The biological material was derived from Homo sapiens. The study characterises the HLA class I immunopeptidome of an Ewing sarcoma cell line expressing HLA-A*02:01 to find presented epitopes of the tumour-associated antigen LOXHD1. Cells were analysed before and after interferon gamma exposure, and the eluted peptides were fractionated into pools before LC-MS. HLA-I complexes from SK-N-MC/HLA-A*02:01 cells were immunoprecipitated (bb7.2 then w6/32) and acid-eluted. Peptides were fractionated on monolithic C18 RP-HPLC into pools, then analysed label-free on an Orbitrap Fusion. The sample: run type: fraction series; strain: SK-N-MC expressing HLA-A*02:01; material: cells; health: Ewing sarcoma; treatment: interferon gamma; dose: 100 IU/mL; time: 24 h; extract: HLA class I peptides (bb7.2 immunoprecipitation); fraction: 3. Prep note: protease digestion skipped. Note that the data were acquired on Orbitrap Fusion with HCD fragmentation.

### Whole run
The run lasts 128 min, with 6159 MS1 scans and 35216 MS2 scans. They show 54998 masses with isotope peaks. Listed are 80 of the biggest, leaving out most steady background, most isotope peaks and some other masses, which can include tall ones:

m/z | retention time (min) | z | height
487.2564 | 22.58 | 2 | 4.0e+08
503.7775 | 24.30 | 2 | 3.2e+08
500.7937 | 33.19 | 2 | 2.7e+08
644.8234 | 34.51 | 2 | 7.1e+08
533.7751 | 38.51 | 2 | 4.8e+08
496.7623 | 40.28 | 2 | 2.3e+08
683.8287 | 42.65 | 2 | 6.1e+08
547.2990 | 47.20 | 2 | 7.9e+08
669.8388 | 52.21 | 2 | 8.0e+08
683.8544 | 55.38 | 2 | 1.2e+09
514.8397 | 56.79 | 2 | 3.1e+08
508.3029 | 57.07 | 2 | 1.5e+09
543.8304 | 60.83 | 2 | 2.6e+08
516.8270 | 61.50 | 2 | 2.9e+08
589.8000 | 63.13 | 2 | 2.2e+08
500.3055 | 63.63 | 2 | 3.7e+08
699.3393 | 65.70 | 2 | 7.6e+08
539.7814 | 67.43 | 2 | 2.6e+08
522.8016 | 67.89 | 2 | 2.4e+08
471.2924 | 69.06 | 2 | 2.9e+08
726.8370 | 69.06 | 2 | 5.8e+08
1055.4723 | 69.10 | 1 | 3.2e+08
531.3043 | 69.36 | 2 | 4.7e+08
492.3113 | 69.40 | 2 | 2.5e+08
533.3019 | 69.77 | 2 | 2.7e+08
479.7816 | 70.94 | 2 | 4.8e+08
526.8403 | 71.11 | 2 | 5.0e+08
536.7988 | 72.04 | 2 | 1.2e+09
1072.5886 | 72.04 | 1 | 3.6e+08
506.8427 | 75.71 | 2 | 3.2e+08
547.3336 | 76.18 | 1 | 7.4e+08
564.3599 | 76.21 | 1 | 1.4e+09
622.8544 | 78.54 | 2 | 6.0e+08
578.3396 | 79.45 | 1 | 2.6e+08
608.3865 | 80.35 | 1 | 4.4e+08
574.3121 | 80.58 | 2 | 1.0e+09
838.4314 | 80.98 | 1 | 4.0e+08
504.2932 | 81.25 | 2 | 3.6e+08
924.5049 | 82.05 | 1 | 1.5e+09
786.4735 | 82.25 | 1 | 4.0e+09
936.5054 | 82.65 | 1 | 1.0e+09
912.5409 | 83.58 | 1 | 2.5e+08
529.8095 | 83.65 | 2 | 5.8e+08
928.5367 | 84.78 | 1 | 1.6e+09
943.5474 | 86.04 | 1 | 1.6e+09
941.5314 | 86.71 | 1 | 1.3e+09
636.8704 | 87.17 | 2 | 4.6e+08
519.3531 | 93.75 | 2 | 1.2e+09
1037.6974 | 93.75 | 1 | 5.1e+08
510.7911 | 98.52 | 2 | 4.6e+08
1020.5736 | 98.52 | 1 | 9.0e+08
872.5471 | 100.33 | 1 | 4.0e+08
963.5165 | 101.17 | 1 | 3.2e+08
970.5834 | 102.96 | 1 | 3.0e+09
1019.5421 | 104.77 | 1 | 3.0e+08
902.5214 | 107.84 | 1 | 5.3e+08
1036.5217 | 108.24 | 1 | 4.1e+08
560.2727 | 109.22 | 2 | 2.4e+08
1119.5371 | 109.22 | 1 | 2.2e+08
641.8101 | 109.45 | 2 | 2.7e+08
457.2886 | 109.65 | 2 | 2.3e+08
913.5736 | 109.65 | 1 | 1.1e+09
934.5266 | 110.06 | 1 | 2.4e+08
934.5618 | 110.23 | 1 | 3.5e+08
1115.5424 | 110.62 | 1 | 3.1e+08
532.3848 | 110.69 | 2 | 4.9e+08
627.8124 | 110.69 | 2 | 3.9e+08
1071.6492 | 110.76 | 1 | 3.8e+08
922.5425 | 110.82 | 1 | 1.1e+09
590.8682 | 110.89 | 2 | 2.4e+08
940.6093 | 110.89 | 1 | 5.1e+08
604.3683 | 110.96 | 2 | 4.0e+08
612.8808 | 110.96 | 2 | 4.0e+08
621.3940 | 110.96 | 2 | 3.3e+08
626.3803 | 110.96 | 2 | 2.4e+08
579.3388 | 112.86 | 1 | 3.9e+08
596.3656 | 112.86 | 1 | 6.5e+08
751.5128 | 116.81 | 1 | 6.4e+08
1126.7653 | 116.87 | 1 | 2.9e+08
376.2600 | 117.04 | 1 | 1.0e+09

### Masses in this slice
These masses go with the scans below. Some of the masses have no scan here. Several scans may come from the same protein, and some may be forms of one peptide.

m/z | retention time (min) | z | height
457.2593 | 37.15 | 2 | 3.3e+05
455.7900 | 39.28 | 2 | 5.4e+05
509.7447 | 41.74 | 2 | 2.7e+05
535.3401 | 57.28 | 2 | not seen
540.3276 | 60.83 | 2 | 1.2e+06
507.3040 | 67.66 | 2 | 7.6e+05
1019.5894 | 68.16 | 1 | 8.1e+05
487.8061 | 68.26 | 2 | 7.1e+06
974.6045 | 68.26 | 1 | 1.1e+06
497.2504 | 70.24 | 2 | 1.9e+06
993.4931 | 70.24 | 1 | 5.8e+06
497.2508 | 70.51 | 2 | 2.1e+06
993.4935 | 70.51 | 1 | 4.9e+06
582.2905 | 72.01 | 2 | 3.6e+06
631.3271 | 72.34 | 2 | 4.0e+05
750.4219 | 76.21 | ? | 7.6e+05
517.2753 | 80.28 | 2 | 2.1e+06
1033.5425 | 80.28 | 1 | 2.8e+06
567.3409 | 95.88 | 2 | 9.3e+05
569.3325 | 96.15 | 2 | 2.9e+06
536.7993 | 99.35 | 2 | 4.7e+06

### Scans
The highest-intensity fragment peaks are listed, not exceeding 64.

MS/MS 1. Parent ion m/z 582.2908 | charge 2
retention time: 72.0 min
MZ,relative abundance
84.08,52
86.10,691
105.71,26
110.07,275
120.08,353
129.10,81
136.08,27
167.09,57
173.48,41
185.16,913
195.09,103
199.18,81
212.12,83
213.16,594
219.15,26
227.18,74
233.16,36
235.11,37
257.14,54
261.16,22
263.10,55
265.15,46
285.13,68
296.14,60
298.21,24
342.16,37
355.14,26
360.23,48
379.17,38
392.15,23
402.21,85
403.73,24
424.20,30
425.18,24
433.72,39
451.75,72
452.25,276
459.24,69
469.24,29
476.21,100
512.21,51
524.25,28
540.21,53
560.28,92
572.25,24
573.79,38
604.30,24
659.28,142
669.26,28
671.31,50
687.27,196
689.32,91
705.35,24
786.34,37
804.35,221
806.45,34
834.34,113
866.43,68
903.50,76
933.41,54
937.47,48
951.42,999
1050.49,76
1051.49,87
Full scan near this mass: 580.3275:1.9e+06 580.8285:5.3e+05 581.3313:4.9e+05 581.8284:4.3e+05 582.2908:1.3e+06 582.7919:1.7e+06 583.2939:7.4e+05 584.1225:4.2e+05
Best hit: IVFDETGHFV
Posterior probability: 99%
From: Peptidylprolyl isomerase domain and WD repeat-containing protein 1 (PPWD1, Q96BP3)
Ion assignments:
y8: 951.42
a2: 185.16
imm L/I: 86.10
b2: 213.16
imm F: 120.08
imm H: 110.07
y7: 804.35
internal GH: 195.09
y8^2: 476.21
y5: 560.28
y6: 689.32
y9 iso1: 1051.49
y3: 402.21
y9: 1050.49
y4: 459.24
internal HF: 285.13
internal TGH: 296.14
internal GH-CO: 167.09
internal FD: 263.10
internal HF-CO: 257.14
y8-H2O: 933.41
y6-H2O: 671.31
b3: 360.23
y2: 265.15
internal FD-CO: 235.11
internal GHF: 342.16
y7-H2O: 786.34
internal ETGH: 425.18
b5: 604.30
b6: 705.35
internal FDE: 392.15

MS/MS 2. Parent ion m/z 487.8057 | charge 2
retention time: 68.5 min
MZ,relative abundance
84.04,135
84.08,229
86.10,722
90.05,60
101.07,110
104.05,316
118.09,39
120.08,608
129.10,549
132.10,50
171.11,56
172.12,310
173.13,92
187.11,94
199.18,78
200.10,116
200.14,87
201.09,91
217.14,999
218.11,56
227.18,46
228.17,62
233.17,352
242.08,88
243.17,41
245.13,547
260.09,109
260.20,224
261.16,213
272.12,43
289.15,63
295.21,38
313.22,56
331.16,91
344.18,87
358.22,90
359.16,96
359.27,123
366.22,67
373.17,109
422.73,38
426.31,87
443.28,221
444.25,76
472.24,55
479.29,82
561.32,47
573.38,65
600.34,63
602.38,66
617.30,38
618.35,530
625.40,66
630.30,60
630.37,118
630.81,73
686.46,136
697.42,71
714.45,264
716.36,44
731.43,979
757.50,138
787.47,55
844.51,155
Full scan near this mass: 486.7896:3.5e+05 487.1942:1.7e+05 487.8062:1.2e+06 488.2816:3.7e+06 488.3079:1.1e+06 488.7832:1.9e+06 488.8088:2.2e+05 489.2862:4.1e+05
Best hit: FLAKLIAQA
Posterior probability: 99%
From: T-complex protein 1 subunit theta (CCT8, P50990)
Ion assignments:
imm L/I: 86.10
imm F: 120.08
a2: 233.17
y7: 714.45
imm K-NH3: 84.08
b8^2: 443.28
b2: 261.16
b7: 757.50
b6: 686.46
imm Q-NH3: 84.04
y2-H2O: 200.10
imm Q: 101.07
y2-NH3: 201.09
internal LAKL: 426.31
p-NH3^2: 479.29
y7-NH3: 697.42
b5: 573.38
y3: 289.15
y1: 90.05
internal LAK: 313.22
y2: 218.11
y3-NH3: 272.12
Probably co-isolated: MLIGSDVKL, charge 2, m/z 488.28; its peaks: y1 132.10, b2 245.13, y2 260.20, b3 358.22, y3 359.27, y5 561.32, b6 617.30, y6 618.35, b7 716.36, y7 731.43, y8 844.51

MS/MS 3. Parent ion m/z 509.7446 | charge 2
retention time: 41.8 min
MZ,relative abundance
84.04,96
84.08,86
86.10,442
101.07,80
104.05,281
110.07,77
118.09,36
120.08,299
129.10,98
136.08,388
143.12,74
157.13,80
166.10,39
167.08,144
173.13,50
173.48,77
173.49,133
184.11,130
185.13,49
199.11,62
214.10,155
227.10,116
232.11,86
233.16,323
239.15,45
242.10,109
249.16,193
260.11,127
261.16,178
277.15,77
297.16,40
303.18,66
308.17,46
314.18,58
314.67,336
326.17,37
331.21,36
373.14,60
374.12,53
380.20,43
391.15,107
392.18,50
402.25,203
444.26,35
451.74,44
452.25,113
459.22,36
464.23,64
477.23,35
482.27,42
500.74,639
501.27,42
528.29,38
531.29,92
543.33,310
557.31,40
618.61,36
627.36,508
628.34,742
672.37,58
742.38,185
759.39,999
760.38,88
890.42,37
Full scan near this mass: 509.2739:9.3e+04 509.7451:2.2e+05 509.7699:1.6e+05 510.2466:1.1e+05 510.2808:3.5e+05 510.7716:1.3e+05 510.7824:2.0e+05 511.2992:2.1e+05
Best hit: QMMPEVRGA
Posterior probability: 99%
From: V-type proton ATPase subunit E 1 (ATP6V1E1, P36543)
Ion assignments:
y6: 628.34
p-H2O^2: 500.74
y6^2: 314.67
imm M: 104.05
y4: 402.25
b2: 260.11
internal PE: 227.10
b2-H2O: 242.10
b3: 391.15
imm E-H2O: 84.04
y5: 531.29
a2: 232.11
a1: 101.07
y3: 303.18
internal PE-CO: 199.11
b3-H2O: 373.14
b3-NH3: 374.12
y7^2: 380.20
internal PEVR: 482.27
y8: 890.42
internal PEV: 326.17
Probably co-isolated: FISEPARTV, charge 2, m/z 510.28; its peaks: y1 118.09, b2 261.16, b4 477.23, y5 543.33, y6 672.37, y7 759.39

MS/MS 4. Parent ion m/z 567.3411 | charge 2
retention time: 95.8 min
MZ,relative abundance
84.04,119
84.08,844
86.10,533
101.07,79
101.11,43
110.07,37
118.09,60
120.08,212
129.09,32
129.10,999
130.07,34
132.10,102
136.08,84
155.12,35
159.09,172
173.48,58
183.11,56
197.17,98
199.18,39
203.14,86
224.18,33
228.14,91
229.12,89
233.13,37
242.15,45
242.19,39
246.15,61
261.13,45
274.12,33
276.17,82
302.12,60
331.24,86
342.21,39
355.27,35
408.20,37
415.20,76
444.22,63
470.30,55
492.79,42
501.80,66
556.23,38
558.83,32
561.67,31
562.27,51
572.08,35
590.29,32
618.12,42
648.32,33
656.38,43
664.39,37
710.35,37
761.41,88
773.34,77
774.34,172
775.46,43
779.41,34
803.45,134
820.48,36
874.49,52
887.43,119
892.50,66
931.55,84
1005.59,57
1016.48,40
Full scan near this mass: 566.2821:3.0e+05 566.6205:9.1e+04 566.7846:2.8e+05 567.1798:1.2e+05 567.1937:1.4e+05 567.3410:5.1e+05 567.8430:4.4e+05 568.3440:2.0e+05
Best hit: KLLDWFKAL
Posterior probability: 99%
From: ADP-ribosylation factor-like protein 8A (ARL8A, Q96BM9)
Ion assignments:
imm K-NH3: 84.08
imm L/I: 86.10
imm F: 120.08
imm W: 159.09
b6: 803.45
y1: 132.10
y6-H2O: 761.41
y2: 203.14
y3: 331.24
b7: 931.55
internal LDW: 415.20
y7: 892.50
b8^2: 501.80
y8: 1005.59
b4: 470.30
y7-H2O: 874.49
internal LDWF: 562.27
a6: 775.46
b5: 656.38
a1: 101.11
b8-H2O^2: 492.79
b2: 242.19
internal LLD: 342.21
y5: 664.39
b3: 355.27
y6: 779.41
b2-H2O: 224.18
p-NH3^2: 558.83

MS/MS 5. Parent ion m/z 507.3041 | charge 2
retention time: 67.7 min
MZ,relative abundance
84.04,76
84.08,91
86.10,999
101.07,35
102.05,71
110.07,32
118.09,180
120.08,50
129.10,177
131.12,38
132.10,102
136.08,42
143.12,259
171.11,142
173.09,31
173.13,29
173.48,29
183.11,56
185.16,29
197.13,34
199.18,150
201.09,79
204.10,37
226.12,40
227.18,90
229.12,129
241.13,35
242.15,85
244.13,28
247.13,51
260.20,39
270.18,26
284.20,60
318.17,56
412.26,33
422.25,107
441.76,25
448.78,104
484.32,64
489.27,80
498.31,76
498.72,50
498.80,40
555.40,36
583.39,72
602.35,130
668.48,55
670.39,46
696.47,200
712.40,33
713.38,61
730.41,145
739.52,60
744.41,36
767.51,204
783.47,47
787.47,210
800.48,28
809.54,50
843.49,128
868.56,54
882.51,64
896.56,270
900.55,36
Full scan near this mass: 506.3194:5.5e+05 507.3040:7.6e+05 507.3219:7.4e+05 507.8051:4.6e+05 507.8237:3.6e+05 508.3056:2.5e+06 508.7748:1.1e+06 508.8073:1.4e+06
Best hit: GLLQINDKI
Posterior probability: 99%
From: Origin recognition complex subunit 4 (ORC4, O43929)
Ion assignments:
imm L/I: 86.10
a2: 143.12
y6: 730.41
b2: 171.11
y5: 602.35
y7: 843.49
y7^2: 422.25
y1: 132.10
imm K-NH3: 84.08
internal LQ: 242.15
y4: 489.27
imm Q-NH3: 84.04
y6-NH3: 713.38
b3: 284.20
y2: 260.20
imm Q: 101.07
b4: 412.26
y6-H2O: 712.40
internal DK: 244.13
b8^2: 441.76
Probably co-isolated: LLTRVIAEV, charge 2, m/z 507.32; its peaks: y1 118.09, b2 227.18, y2 247.13, y3 318.17, b4 484.32, b6 696.47, b7 767.51, y7 787.47, b8 896.56, y8 900.55

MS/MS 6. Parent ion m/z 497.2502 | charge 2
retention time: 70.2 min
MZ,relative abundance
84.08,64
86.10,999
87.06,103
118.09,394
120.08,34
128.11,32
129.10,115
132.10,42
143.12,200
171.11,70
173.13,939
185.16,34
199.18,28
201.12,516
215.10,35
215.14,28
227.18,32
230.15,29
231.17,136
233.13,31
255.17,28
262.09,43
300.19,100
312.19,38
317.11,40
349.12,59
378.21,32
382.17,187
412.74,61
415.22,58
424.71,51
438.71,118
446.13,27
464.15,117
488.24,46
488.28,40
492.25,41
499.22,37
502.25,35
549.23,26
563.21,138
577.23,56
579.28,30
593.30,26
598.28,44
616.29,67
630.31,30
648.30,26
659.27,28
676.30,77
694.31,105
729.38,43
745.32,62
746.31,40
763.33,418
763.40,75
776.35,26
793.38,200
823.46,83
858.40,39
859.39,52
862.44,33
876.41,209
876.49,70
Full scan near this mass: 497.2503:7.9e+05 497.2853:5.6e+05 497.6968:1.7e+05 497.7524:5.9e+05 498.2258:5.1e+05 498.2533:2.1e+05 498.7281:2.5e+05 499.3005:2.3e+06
Best hit: SLVDSNM[Oxidation]LV
Posterior probability: 99%
From: Short transient receptor potential channel 4-associated protein (TRPC4AP, Q8TEL6)
Ion assignments:
imm L/I: 86.10
a2: 173.13
b2: 201.12
b7: 763.33
y1: 118.09
b8: 876.41
y7: 793.38
y2: 231.17
internal DSNM[Oxidation]: 464.15
y6: 694.31
imm N: 87.06
b3: 300.19
y6-H2O: 676.30
b6: 616.29
b7-H2O: 745.32
internal SNM[Oxidation]: 349.12
b4: 415.22
b8-NH3: 859.39
p-H2O^2: 488.24
b6-H2O: 598.28
internal NM[Oxidation]: 262.09
y7-CH4SO: 729.38
y4: 492.25
b7-NH3: 746.31
internal DSN: 317.11
b8-H2O: 858.40
internal VD: 215.10
b5: 502.25
y3: 378.21
y5: 579.28
y6-CH4SO: 630.31
y7-NH3: 776.35

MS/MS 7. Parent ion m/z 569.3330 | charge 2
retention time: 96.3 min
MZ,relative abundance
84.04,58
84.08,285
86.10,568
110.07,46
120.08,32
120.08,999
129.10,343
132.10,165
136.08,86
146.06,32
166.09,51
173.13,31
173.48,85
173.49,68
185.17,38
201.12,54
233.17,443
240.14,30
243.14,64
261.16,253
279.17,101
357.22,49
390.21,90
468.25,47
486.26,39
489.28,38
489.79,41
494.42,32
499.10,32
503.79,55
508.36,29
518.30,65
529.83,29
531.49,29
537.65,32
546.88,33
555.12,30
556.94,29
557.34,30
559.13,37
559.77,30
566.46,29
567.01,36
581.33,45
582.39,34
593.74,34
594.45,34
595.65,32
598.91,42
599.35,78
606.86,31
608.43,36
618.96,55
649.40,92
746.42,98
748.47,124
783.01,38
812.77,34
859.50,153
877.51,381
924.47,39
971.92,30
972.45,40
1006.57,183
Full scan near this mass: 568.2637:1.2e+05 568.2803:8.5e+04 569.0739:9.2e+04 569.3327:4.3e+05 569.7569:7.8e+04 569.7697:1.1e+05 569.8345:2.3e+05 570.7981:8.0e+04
Best hit: FLEVKELFL
Posterior probability: 99%
From: Peroxisomal targeting signal 1 receptor (PEX5, P50542)
Ion assignments:
imm F: 120.08
imm L/I: 86.10
a2: 233.17
y7: 877.51
imm K-NH3: 84.08
b2: 261.16
b8: 1006.57
y1: 132.10
b7: 859.50
y6: 748.47
y2: 279.17
b6: 746.42
y5: 649.40
b3: 390.21
internal KELF: 518.30
internal LE: 243.14
imm E-H2O: 84.04
b8^2: 503.79
internal EVK: 357.22
internal EVKE: 486.26
b4: 489.28

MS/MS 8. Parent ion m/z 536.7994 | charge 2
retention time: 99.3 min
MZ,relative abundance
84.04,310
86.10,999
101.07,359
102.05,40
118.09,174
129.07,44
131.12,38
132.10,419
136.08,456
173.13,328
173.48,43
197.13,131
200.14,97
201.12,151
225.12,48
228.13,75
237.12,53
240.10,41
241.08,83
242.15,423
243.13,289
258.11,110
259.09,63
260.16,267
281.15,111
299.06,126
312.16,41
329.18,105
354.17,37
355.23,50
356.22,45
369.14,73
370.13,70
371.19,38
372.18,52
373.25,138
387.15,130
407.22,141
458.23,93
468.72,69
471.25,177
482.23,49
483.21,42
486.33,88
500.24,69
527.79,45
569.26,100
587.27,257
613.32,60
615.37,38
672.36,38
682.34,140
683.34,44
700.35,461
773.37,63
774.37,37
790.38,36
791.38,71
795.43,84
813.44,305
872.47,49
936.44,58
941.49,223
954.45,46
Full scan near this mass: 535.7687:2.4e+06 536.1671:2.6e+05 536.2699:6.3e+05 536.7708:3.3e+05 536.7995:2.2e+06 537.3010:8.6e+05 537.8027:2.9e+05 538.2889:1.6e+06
Best hit: SLQEELLQL
Posterior probability: 99%
From: GRIP and coiled-coil domain-containing protein 2 (GCC2, Q8IWJ2)
Ion assignments:
imm L/I: 86.10
b6: 700.35
y2-H2O: 242.15
y1: 132.10
imm Q: 101.07
a2: 173.13
imm E-H2O: 84.04
b7: 813.44
y2-NH3: 243.13
y2: 260.16
b5: 587.27
b8: 941.49
b2: 201.12
b6-H2O: 682.34
y3: 373.25
internal QEE: 387.15
internal QE: 258.11
b3: 329.18
b5-H2O: 569.26
b4: 458.23
y4: 486.33
b7-H2O: 795.43
internal EE-H2O: 241.08
internal QEE-H2O: 369.14
internal LQEE: 500.24
internal EE: 259.09
internal EEL: 372.18
y3-H2O: 355.23
y7: 872.47
y3-NH3: 356.22
p-H2O^2: 527.79
b3-NH3: 312.16
internal QE-H2O: 240.10
imm E: 102.05
y5: 615.37
a6: 672.36
internal LQE: 371.19
internal EEL-H2O: 354.17

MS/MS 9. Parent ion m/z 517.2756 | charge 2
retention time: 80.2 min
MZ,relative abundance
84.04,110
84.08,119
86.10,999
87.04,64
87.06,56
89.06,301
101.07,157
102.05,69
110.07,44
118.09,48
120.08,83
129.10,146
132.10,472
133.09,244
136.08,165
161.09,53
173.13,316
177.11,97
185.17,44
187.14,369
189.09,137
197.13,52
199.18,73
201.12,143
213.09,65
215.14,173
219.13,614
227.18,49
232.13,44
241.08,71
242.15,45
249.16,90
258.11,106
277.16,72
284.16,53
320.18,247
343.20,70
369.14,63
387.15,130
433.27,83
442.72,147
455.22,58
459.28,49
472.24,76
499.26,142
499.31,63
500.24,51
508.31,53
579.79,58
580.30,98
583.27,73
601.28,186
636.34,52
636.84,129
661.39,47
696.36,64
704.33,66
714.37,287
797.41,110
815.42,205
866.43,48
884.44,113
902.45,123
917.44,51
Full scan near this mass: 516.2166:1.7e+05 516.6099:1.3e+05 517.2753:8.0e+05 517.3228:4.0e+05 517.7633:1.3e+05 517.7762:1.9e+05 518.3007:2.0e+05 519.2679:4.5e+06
Best hit: TLQEEITSL
Posterior probability: 99%
From: GRIP and coiled-coil domain-containing protein 2 (GCC2, Q8IWJ2)
Ion assignments:
imm L/I: 86.10
y2: 219.13
y1: 132.10
a2: 187.14
b6: 714.37
y3: 320.18
b7: 815.42
b5: 601.28
b2: 215.14
imm Q: 101.07
y2-H2O: 201.12
internal TS: 189.09
internal QEE: 387.15
b8: 902.45
b8-H2O: 884.44
imm E-H2O: 84.04
b7-H2O: 797.41
internal QE: 258.11
y4: 433.27
b4: 472.24
b5-H2O: 583.27
b3: 343.20
imm E: 102.05
b6-H2O: 696.36
internal QEE-H2O: 369.14
b4-NH3: 455.22
internal TS-CO: 161.09
b2-H2O: 197.13
internal LQEE: 500.24
internal LQ: 242.15

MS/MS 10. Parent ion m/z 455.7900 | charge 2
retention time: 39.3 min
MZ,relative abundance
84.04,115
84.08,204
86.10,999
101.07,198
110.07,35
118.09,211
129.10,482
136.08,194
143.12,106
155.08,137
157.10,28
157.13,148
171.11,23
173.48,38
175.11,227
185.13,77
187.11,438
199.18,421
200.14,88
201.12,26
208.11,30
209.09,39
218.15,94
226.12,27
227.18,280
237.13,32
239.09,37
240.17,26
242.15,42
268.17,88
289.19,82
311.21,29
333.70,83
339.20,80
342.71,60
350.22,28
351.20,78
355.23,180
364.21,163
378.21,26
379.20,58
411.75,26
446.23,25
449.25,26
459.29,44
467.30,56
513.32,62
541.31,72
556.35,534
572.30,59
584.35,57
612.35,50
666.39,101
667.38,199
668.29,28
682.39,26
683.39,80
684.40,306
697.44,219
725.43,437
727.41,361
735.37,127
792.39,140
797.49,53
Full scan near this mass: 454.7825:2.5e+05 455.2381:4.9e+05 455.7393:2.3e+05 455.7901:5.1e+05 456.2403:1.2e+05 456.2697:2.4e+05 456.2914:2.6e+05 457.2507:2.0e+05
Best hit: IIQPGIAKA
Posterior probability: 99%
From: TBC1 domain family member 13 (TBC1D13, Q9NVG8)
Ion assignments:
imm L/I: 86.10
y6: 556.35
a2: 199.18
y7: 684.40
b2: 227.18
imm K-NH3: 84.08
y7-NH3: 667.38
imm Q: 101.07
b3: 355.23
imm Q-NH3: 84.04
y2: 218.15
y2-H2O: 200.14
internal PGI: 268.17
y3: 289.19
internal IQP: 339.20
y7^2: 342.71
internal PGIAK: 467.30
y8: 797.49
y5: 459.29
internal GIA: 242.15
y2-NH3: 201.12
Probably co-isolated: KIGEGSYGV, charge 2, m/z 455.24; its peaks: y1 118.09, y2 175.11, b6 572.30, y7 668.29, b7 735.37, b8 792.39

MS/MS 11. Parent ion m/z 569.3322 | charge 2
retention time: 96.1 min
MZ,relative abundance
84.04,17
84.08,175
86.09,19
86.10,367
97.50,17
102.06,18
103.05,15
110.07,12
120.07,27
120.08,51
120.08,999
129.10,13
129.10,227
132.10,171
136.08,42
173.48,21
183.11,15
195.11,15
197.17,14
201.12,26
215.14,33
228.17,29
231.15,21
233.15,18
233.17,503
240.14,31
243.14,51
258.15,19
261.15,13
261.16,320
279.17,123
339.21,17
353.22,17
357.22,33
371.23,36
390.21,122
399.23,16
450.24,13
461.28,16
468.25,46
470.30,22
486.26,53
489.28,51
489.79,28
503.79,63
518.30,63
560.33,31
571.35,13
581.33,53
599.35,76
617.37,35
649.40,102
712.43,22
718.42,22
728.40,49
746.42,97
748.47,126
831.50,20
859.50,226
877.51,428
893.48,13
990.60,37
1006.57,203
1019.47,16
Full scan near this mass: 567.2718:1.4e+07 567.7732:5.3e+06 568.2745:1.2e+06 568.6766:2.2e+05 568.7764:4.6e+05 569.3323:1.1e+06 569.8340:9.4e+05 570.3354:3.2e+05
The same precursor as scan 7 and at about the same time. The peaks in common include scan 7's b7, b8, b8^2, y1, y2, y5, y6 and y7.
Best hit: FLEVKELFL
Posterior probability: 99%
From: Peroxisomal targeting signal 1 receptor (PEX5, P50542)
Ion assignments:
imm F: 120.08
a2: 233.17
y7: 877.51
imm L/I: 86.10
b2: 261.16
b7: 859.50
b8: 1006.57
imm K-NH3: 84.08
y1: 132.10
y6: 748.47
y2: 279.17
b3: 390.21
y5: 649.40
b6: 746.42
internal KELF: 518.30
b8^2: 503.79
internal EVKE: 486.26
internal LE: 243.14
b4: 489.28
b6-H2O: 728.40
y8: 990.60
internal KEL: 371.23
b5: 617.37
internal EVK: 357.22
internal LE-CO: 215.14
p-H2O^2: 560.33
internal KE-H2O: 240.14
internal VK: 228.17
a6: 718.42
internal LEVK: 470.30
a7: 831.50
internal KE: 258.15
imm E: 102.06
internal EVK-H2O: 339.21
imm E-H2O: 84.04
internal KEL-H2O: 353.22
a4: 461.28

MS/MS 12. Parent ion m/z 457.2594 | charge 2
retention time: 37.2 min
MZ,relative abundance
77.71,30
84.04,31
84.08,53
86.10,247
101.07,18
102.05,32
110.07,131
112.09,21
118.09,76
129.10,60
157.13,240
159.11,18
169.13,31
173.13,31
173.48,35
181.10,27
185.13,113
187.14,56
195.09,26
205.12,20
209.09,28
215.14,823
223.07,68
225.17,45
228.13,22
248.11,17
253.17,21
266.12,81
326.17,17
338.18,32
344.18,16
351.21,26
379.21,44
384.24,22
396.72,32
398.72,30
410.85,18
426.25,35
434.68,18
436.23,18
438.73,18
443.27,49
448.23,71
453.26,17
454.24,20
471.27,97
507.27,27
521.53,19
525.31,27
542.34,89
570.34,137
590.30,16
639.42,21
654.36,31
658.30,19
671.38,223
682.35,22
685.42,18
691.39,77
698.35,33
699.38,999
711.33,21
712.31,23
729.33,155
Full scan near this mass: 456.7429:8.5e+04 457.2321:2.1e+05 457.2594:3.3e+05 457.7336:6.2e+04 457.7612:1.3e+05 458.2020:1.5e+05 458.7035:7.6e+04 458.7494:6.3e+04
Best hit: RLNSVEPV
Posterior probability: 99%
From: tRNA pseudouridine synthase-like 1 (PUSL1, Q8N0Z8)
Ion assignments:
b6: 699.38
y2: 215.14
imm L/I: 86.10
a6: 671.38
b5: 570.34
b4: 471.27
a5: 542.34
y1: 118.09
a4: 443.27
imm E: 102.05
imm E-H2O: 84.04
b7^2: 398.72
b6-NH3: 682.35
internal LN: 228.13
b3: 384.24
imm R-NH3: 112.09
b2-NH3: 253.17
b4-NH3: 454.24
b4-H2O: 453.26
y3-H2O: 326.17
y3: 344.18

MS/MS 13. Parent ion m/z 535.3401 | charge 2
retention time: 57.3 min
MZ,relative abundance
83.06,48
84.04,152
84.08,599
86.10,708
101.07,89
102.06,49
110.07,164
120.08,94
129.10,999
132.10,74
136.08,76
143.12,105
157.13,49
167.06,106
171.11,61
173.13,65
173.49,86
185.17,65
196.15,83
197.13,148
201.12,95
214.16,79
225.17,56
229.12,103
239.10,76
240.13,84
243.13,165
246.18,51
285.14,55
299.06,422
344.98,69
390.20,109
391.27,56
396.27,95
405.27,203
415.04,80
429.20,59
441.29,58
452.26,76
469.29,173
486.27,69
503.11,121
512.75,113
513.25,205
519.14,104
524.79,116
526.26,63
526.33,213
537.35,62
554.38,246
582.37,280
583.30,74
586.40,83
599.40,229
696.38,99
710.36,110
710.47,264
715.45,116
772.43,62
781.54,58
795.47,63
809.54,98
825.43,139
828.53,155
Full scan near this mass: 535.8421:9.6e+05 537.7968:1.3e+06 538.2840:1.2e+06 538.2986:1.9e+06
Best hit: RLAQLKVEL
Posterior probability: 95%
Other contenders: QRIALKVEL - 5%
Another sequence also explains some of the peaks.
From: Protein phosphatase 1 regulatory subunit 12C (PPP1R12C, Q9BZL4)
Ion assignments for the leading candidate:
imm L/I: 86.10
imm K-NH3: 84.08
b5: 582.37
b6: 710.47
a5: 554.38
p-H2O^2: 526.33
b7^2: 405.27
b4: 469.29
y2-H2O: 243.13
imm E-H2O: 84.04
b7: 809.54
b7-H2O^2: 396.27
imm Q: 101.07
b4-NH3: 452.26
y1: 132.10
a7: 781.54
a4: 441.29
imm E: 102.06

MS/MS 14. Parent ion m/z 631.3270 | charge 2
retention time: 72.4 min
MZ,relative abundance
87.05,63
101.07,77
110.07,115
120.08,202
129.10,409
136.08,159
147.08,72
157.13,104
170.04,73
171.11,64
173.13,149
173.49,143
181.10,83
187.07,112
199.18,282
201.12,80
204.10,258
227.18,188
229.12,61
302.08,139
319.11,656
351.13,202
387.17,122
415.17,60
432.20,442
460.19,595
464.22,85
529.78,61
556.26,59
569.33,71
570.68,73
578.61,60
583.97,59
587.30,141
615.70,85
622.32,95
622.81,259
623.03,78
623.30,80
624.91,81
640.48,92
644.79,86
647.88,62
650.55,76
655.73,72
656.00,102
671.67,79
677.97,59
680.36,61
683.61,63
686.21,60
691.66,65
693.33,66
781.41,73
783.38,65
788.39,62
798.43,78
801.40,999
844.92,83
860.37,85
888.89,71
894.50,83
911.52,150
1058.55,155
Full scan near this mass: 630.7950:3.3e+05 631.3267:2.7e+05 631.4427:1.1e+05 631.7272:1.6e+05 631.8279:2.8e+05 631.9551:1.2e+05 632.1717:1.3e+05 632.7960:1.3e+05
Best hit: LLLDNTQIM[Oxidation]NA
Posterior probability: 99%
From: Origin recognition complex subunit 4 (ORC4, O43929)
Ion assignments:
a2: 199.18
p-NH3^2: 622.81
y2: 204.10
y3: 351.13
b2: 227.18
b9: 1058.55
b8: 911.52
y2-NH3: 187.07
p-H2O^2: 622.32
y4: 464.22
b8-NH3: 894.50
b7: 798.43
imm Q: 101.07
b7-NH3: 781.41
b5: 569.33
y6: 693.33
imm N: 87.05

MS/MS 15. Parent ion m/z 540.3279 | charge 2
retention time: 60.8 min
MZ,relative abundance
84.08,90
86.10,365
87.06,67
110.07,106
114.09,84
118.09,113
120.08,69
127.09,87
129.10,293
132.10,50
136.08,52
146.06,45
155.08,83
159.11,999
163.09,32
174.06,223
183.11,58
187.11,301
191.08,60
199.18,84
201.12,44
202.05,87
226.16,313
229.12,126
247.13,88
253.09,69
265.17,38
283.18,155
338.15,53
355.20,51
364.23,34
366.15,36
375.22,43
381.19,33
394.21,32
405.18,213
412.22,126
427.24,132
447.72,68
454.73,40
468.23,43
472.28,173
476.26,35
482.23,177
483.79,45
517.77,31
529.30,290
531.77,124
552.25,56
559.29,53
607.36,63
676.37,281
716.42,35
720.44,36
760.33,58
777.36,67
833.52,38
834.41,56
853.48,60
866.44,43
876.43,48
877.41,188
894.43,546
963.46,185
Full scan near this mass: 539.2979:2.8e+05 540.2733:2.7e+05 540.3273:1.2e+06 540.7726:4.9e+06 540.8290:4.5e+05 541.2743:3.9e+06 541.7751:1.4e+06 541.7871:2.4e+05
Best hit: ILHDKIIDL
Posterior probability: 99%
From: Melanoma-associated antigen 11 (MAGEA11, P43364)
Ion assignments:
imm L/I: 86.10
y7^2: 427.24
y2-H2O: 229.12
imm H: 110.07
imm K-NH3: 84.08
y2: 247.13
y1-H2O: 114.09
a2: 199.18
b5: 607.36
y7: 853.48
y1: 132.10
y8^2: 483.79
b7: 833.52
b6: 720.44
y6: 716.42
b3: 364.23

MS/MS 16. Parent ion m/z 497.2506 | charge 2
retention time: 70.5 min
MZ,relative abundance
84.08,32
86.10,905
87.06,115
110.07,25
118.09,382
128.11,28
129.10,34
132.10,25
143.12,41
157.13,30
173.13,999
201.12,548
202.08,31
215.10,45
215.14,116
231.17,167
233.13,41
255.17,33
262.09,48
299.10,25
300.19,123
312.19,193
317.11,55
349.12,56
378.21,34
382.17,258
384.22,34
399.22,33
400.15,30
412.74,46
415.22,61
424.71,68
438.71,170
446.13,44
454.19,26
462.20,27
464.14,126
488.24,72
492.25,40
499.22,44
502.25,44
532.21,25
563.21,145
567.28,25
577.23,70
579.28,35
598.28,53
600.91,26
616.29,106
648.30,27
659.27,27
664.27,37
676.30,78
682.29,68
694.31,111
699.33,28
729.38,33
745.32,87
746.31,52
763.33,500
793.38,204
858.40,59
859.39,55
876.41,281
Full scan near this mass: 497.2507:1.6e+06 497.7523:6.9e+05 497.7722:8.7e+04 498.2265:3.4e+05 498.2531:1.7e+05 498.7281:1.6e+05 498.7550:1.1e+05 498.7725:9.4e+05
Same precursor as scan 6 and at about the same time. The peaks in common include scan 6's b8, y1, y2, y3, y4, y5, y6 and y7.
Best hit: SLVDSNM[Oxidation]LV
Posterior probability: 99%
From: Short transient receptor potential channel 4-associated protein (TRPC4AP, Q8TEL6)
Ion assignments:
a2: 173.13
imm L/I: 86.10
b2: 201.12
b7: 763.33
y1: 118.09
b8: 876.41
y7: 793.38
y2: 231.17
internal DSNM[Oxidation]: 464.14
b3: 300.19
imm N: 87.06
y6: 694.31
b6: 616.29
b7-H2O: 745.32
y6-H2O: 676.30
p-H2O^2: 488.24
b4: 415.22
b8-H2O: 858.40
internal SNM[Oxidation]: 349.12
b8-NH3: 859.39
internal DSN: 317.11
b6-H2O: 598.28
b7-NH3: 746.31
internal NM[Oxidation]: 262.09
internal VD: 215.10
b5: 502.25
y4: 492.25
y5: 579.28
y3: 378.21
y7-CH4SO: 729.38
internal SN: 202.08
b7-CH4SO: 699.33
internal SNM[Oxidation]L: 462.20
internal DSN-H2O: 299.10

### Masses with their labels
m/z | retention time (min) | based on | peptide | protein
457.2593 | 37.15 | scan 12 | RLNSVEPV | PUSL1
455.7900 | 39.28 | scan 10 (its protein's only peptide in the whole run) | IIQPGIAKA | TBC1D13 (rests on one peptide)
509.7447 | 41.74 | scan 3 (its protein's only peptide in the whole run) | QMMPEVRGA | ATP6V1E1 (rests on one peptide)
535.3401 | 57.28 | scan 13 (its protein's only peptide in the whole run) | RLAQLKVEL | PPP1R12C (rests on one peptide)
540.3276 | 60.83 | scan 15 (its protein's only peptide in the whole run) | ILHDKIIDL | MAGEA11 (rests on one peptide)
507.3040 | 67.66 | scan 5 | GLLQINDKI | ORC4
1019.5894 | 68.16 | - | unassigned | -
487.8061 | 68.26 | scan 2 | FLAKLIAQA | CCT8
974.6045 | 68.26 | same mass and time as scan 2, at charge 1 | FLAKLIAQA | CCT8
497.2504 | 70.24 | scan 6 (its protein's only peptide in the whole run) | SLVDSNM[Oxidation]LV | TRPC4AP (rests on one peptide)
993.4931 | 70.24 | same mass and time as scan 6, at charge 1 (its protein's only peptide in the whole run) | SLVDSNM[Oxidation]LV | TRPC4AP (rests on one peptide)
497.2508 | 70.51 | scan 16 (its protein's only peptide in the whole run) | SLVDSNM[Oxidation]LV | TRPC4AP (rests on one peptide)
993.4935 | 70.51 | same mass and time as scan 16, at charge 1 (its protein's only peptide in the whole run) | SLVDSNM[Oxidation]LV | TRPC4AP (rests on one peptide)
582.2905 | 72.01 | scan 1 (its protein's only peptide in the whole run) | IVFDETGHFV | PPWD1 (rests on one peptide)
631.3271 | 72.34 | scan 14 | LLLDNTQIM[Oxidation]NA | ORC4
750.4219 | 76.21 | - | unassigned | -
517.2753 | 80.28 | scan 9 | TLQEEITSL | GCC2
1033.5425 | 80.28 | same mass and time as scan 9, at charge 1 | TLQEEITSL | GCC2
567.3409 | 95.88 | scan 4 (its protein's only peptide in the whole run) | KLLDWFKAL | ARL8A (rests on one peptide)
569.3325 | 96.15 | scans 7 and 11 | FLEVKELFL | PEX5
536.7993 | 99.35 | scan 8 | SLQEELLQL | GCC2

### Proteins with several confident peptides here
- Scans 5 and 14: 2 peptides of Origin recognition complex subunit 4 (ORC4, O43929). These scans cover residues 101-109 and 404-414 of its 436 residues.
- Scans 8 and 9: 2 peptides of GRIP and coiled-coil domain-containing protein 2 (GCC2, Q8IWJ2). These scans cover residues 236-244 and 1199-1207 of its 1684 residues.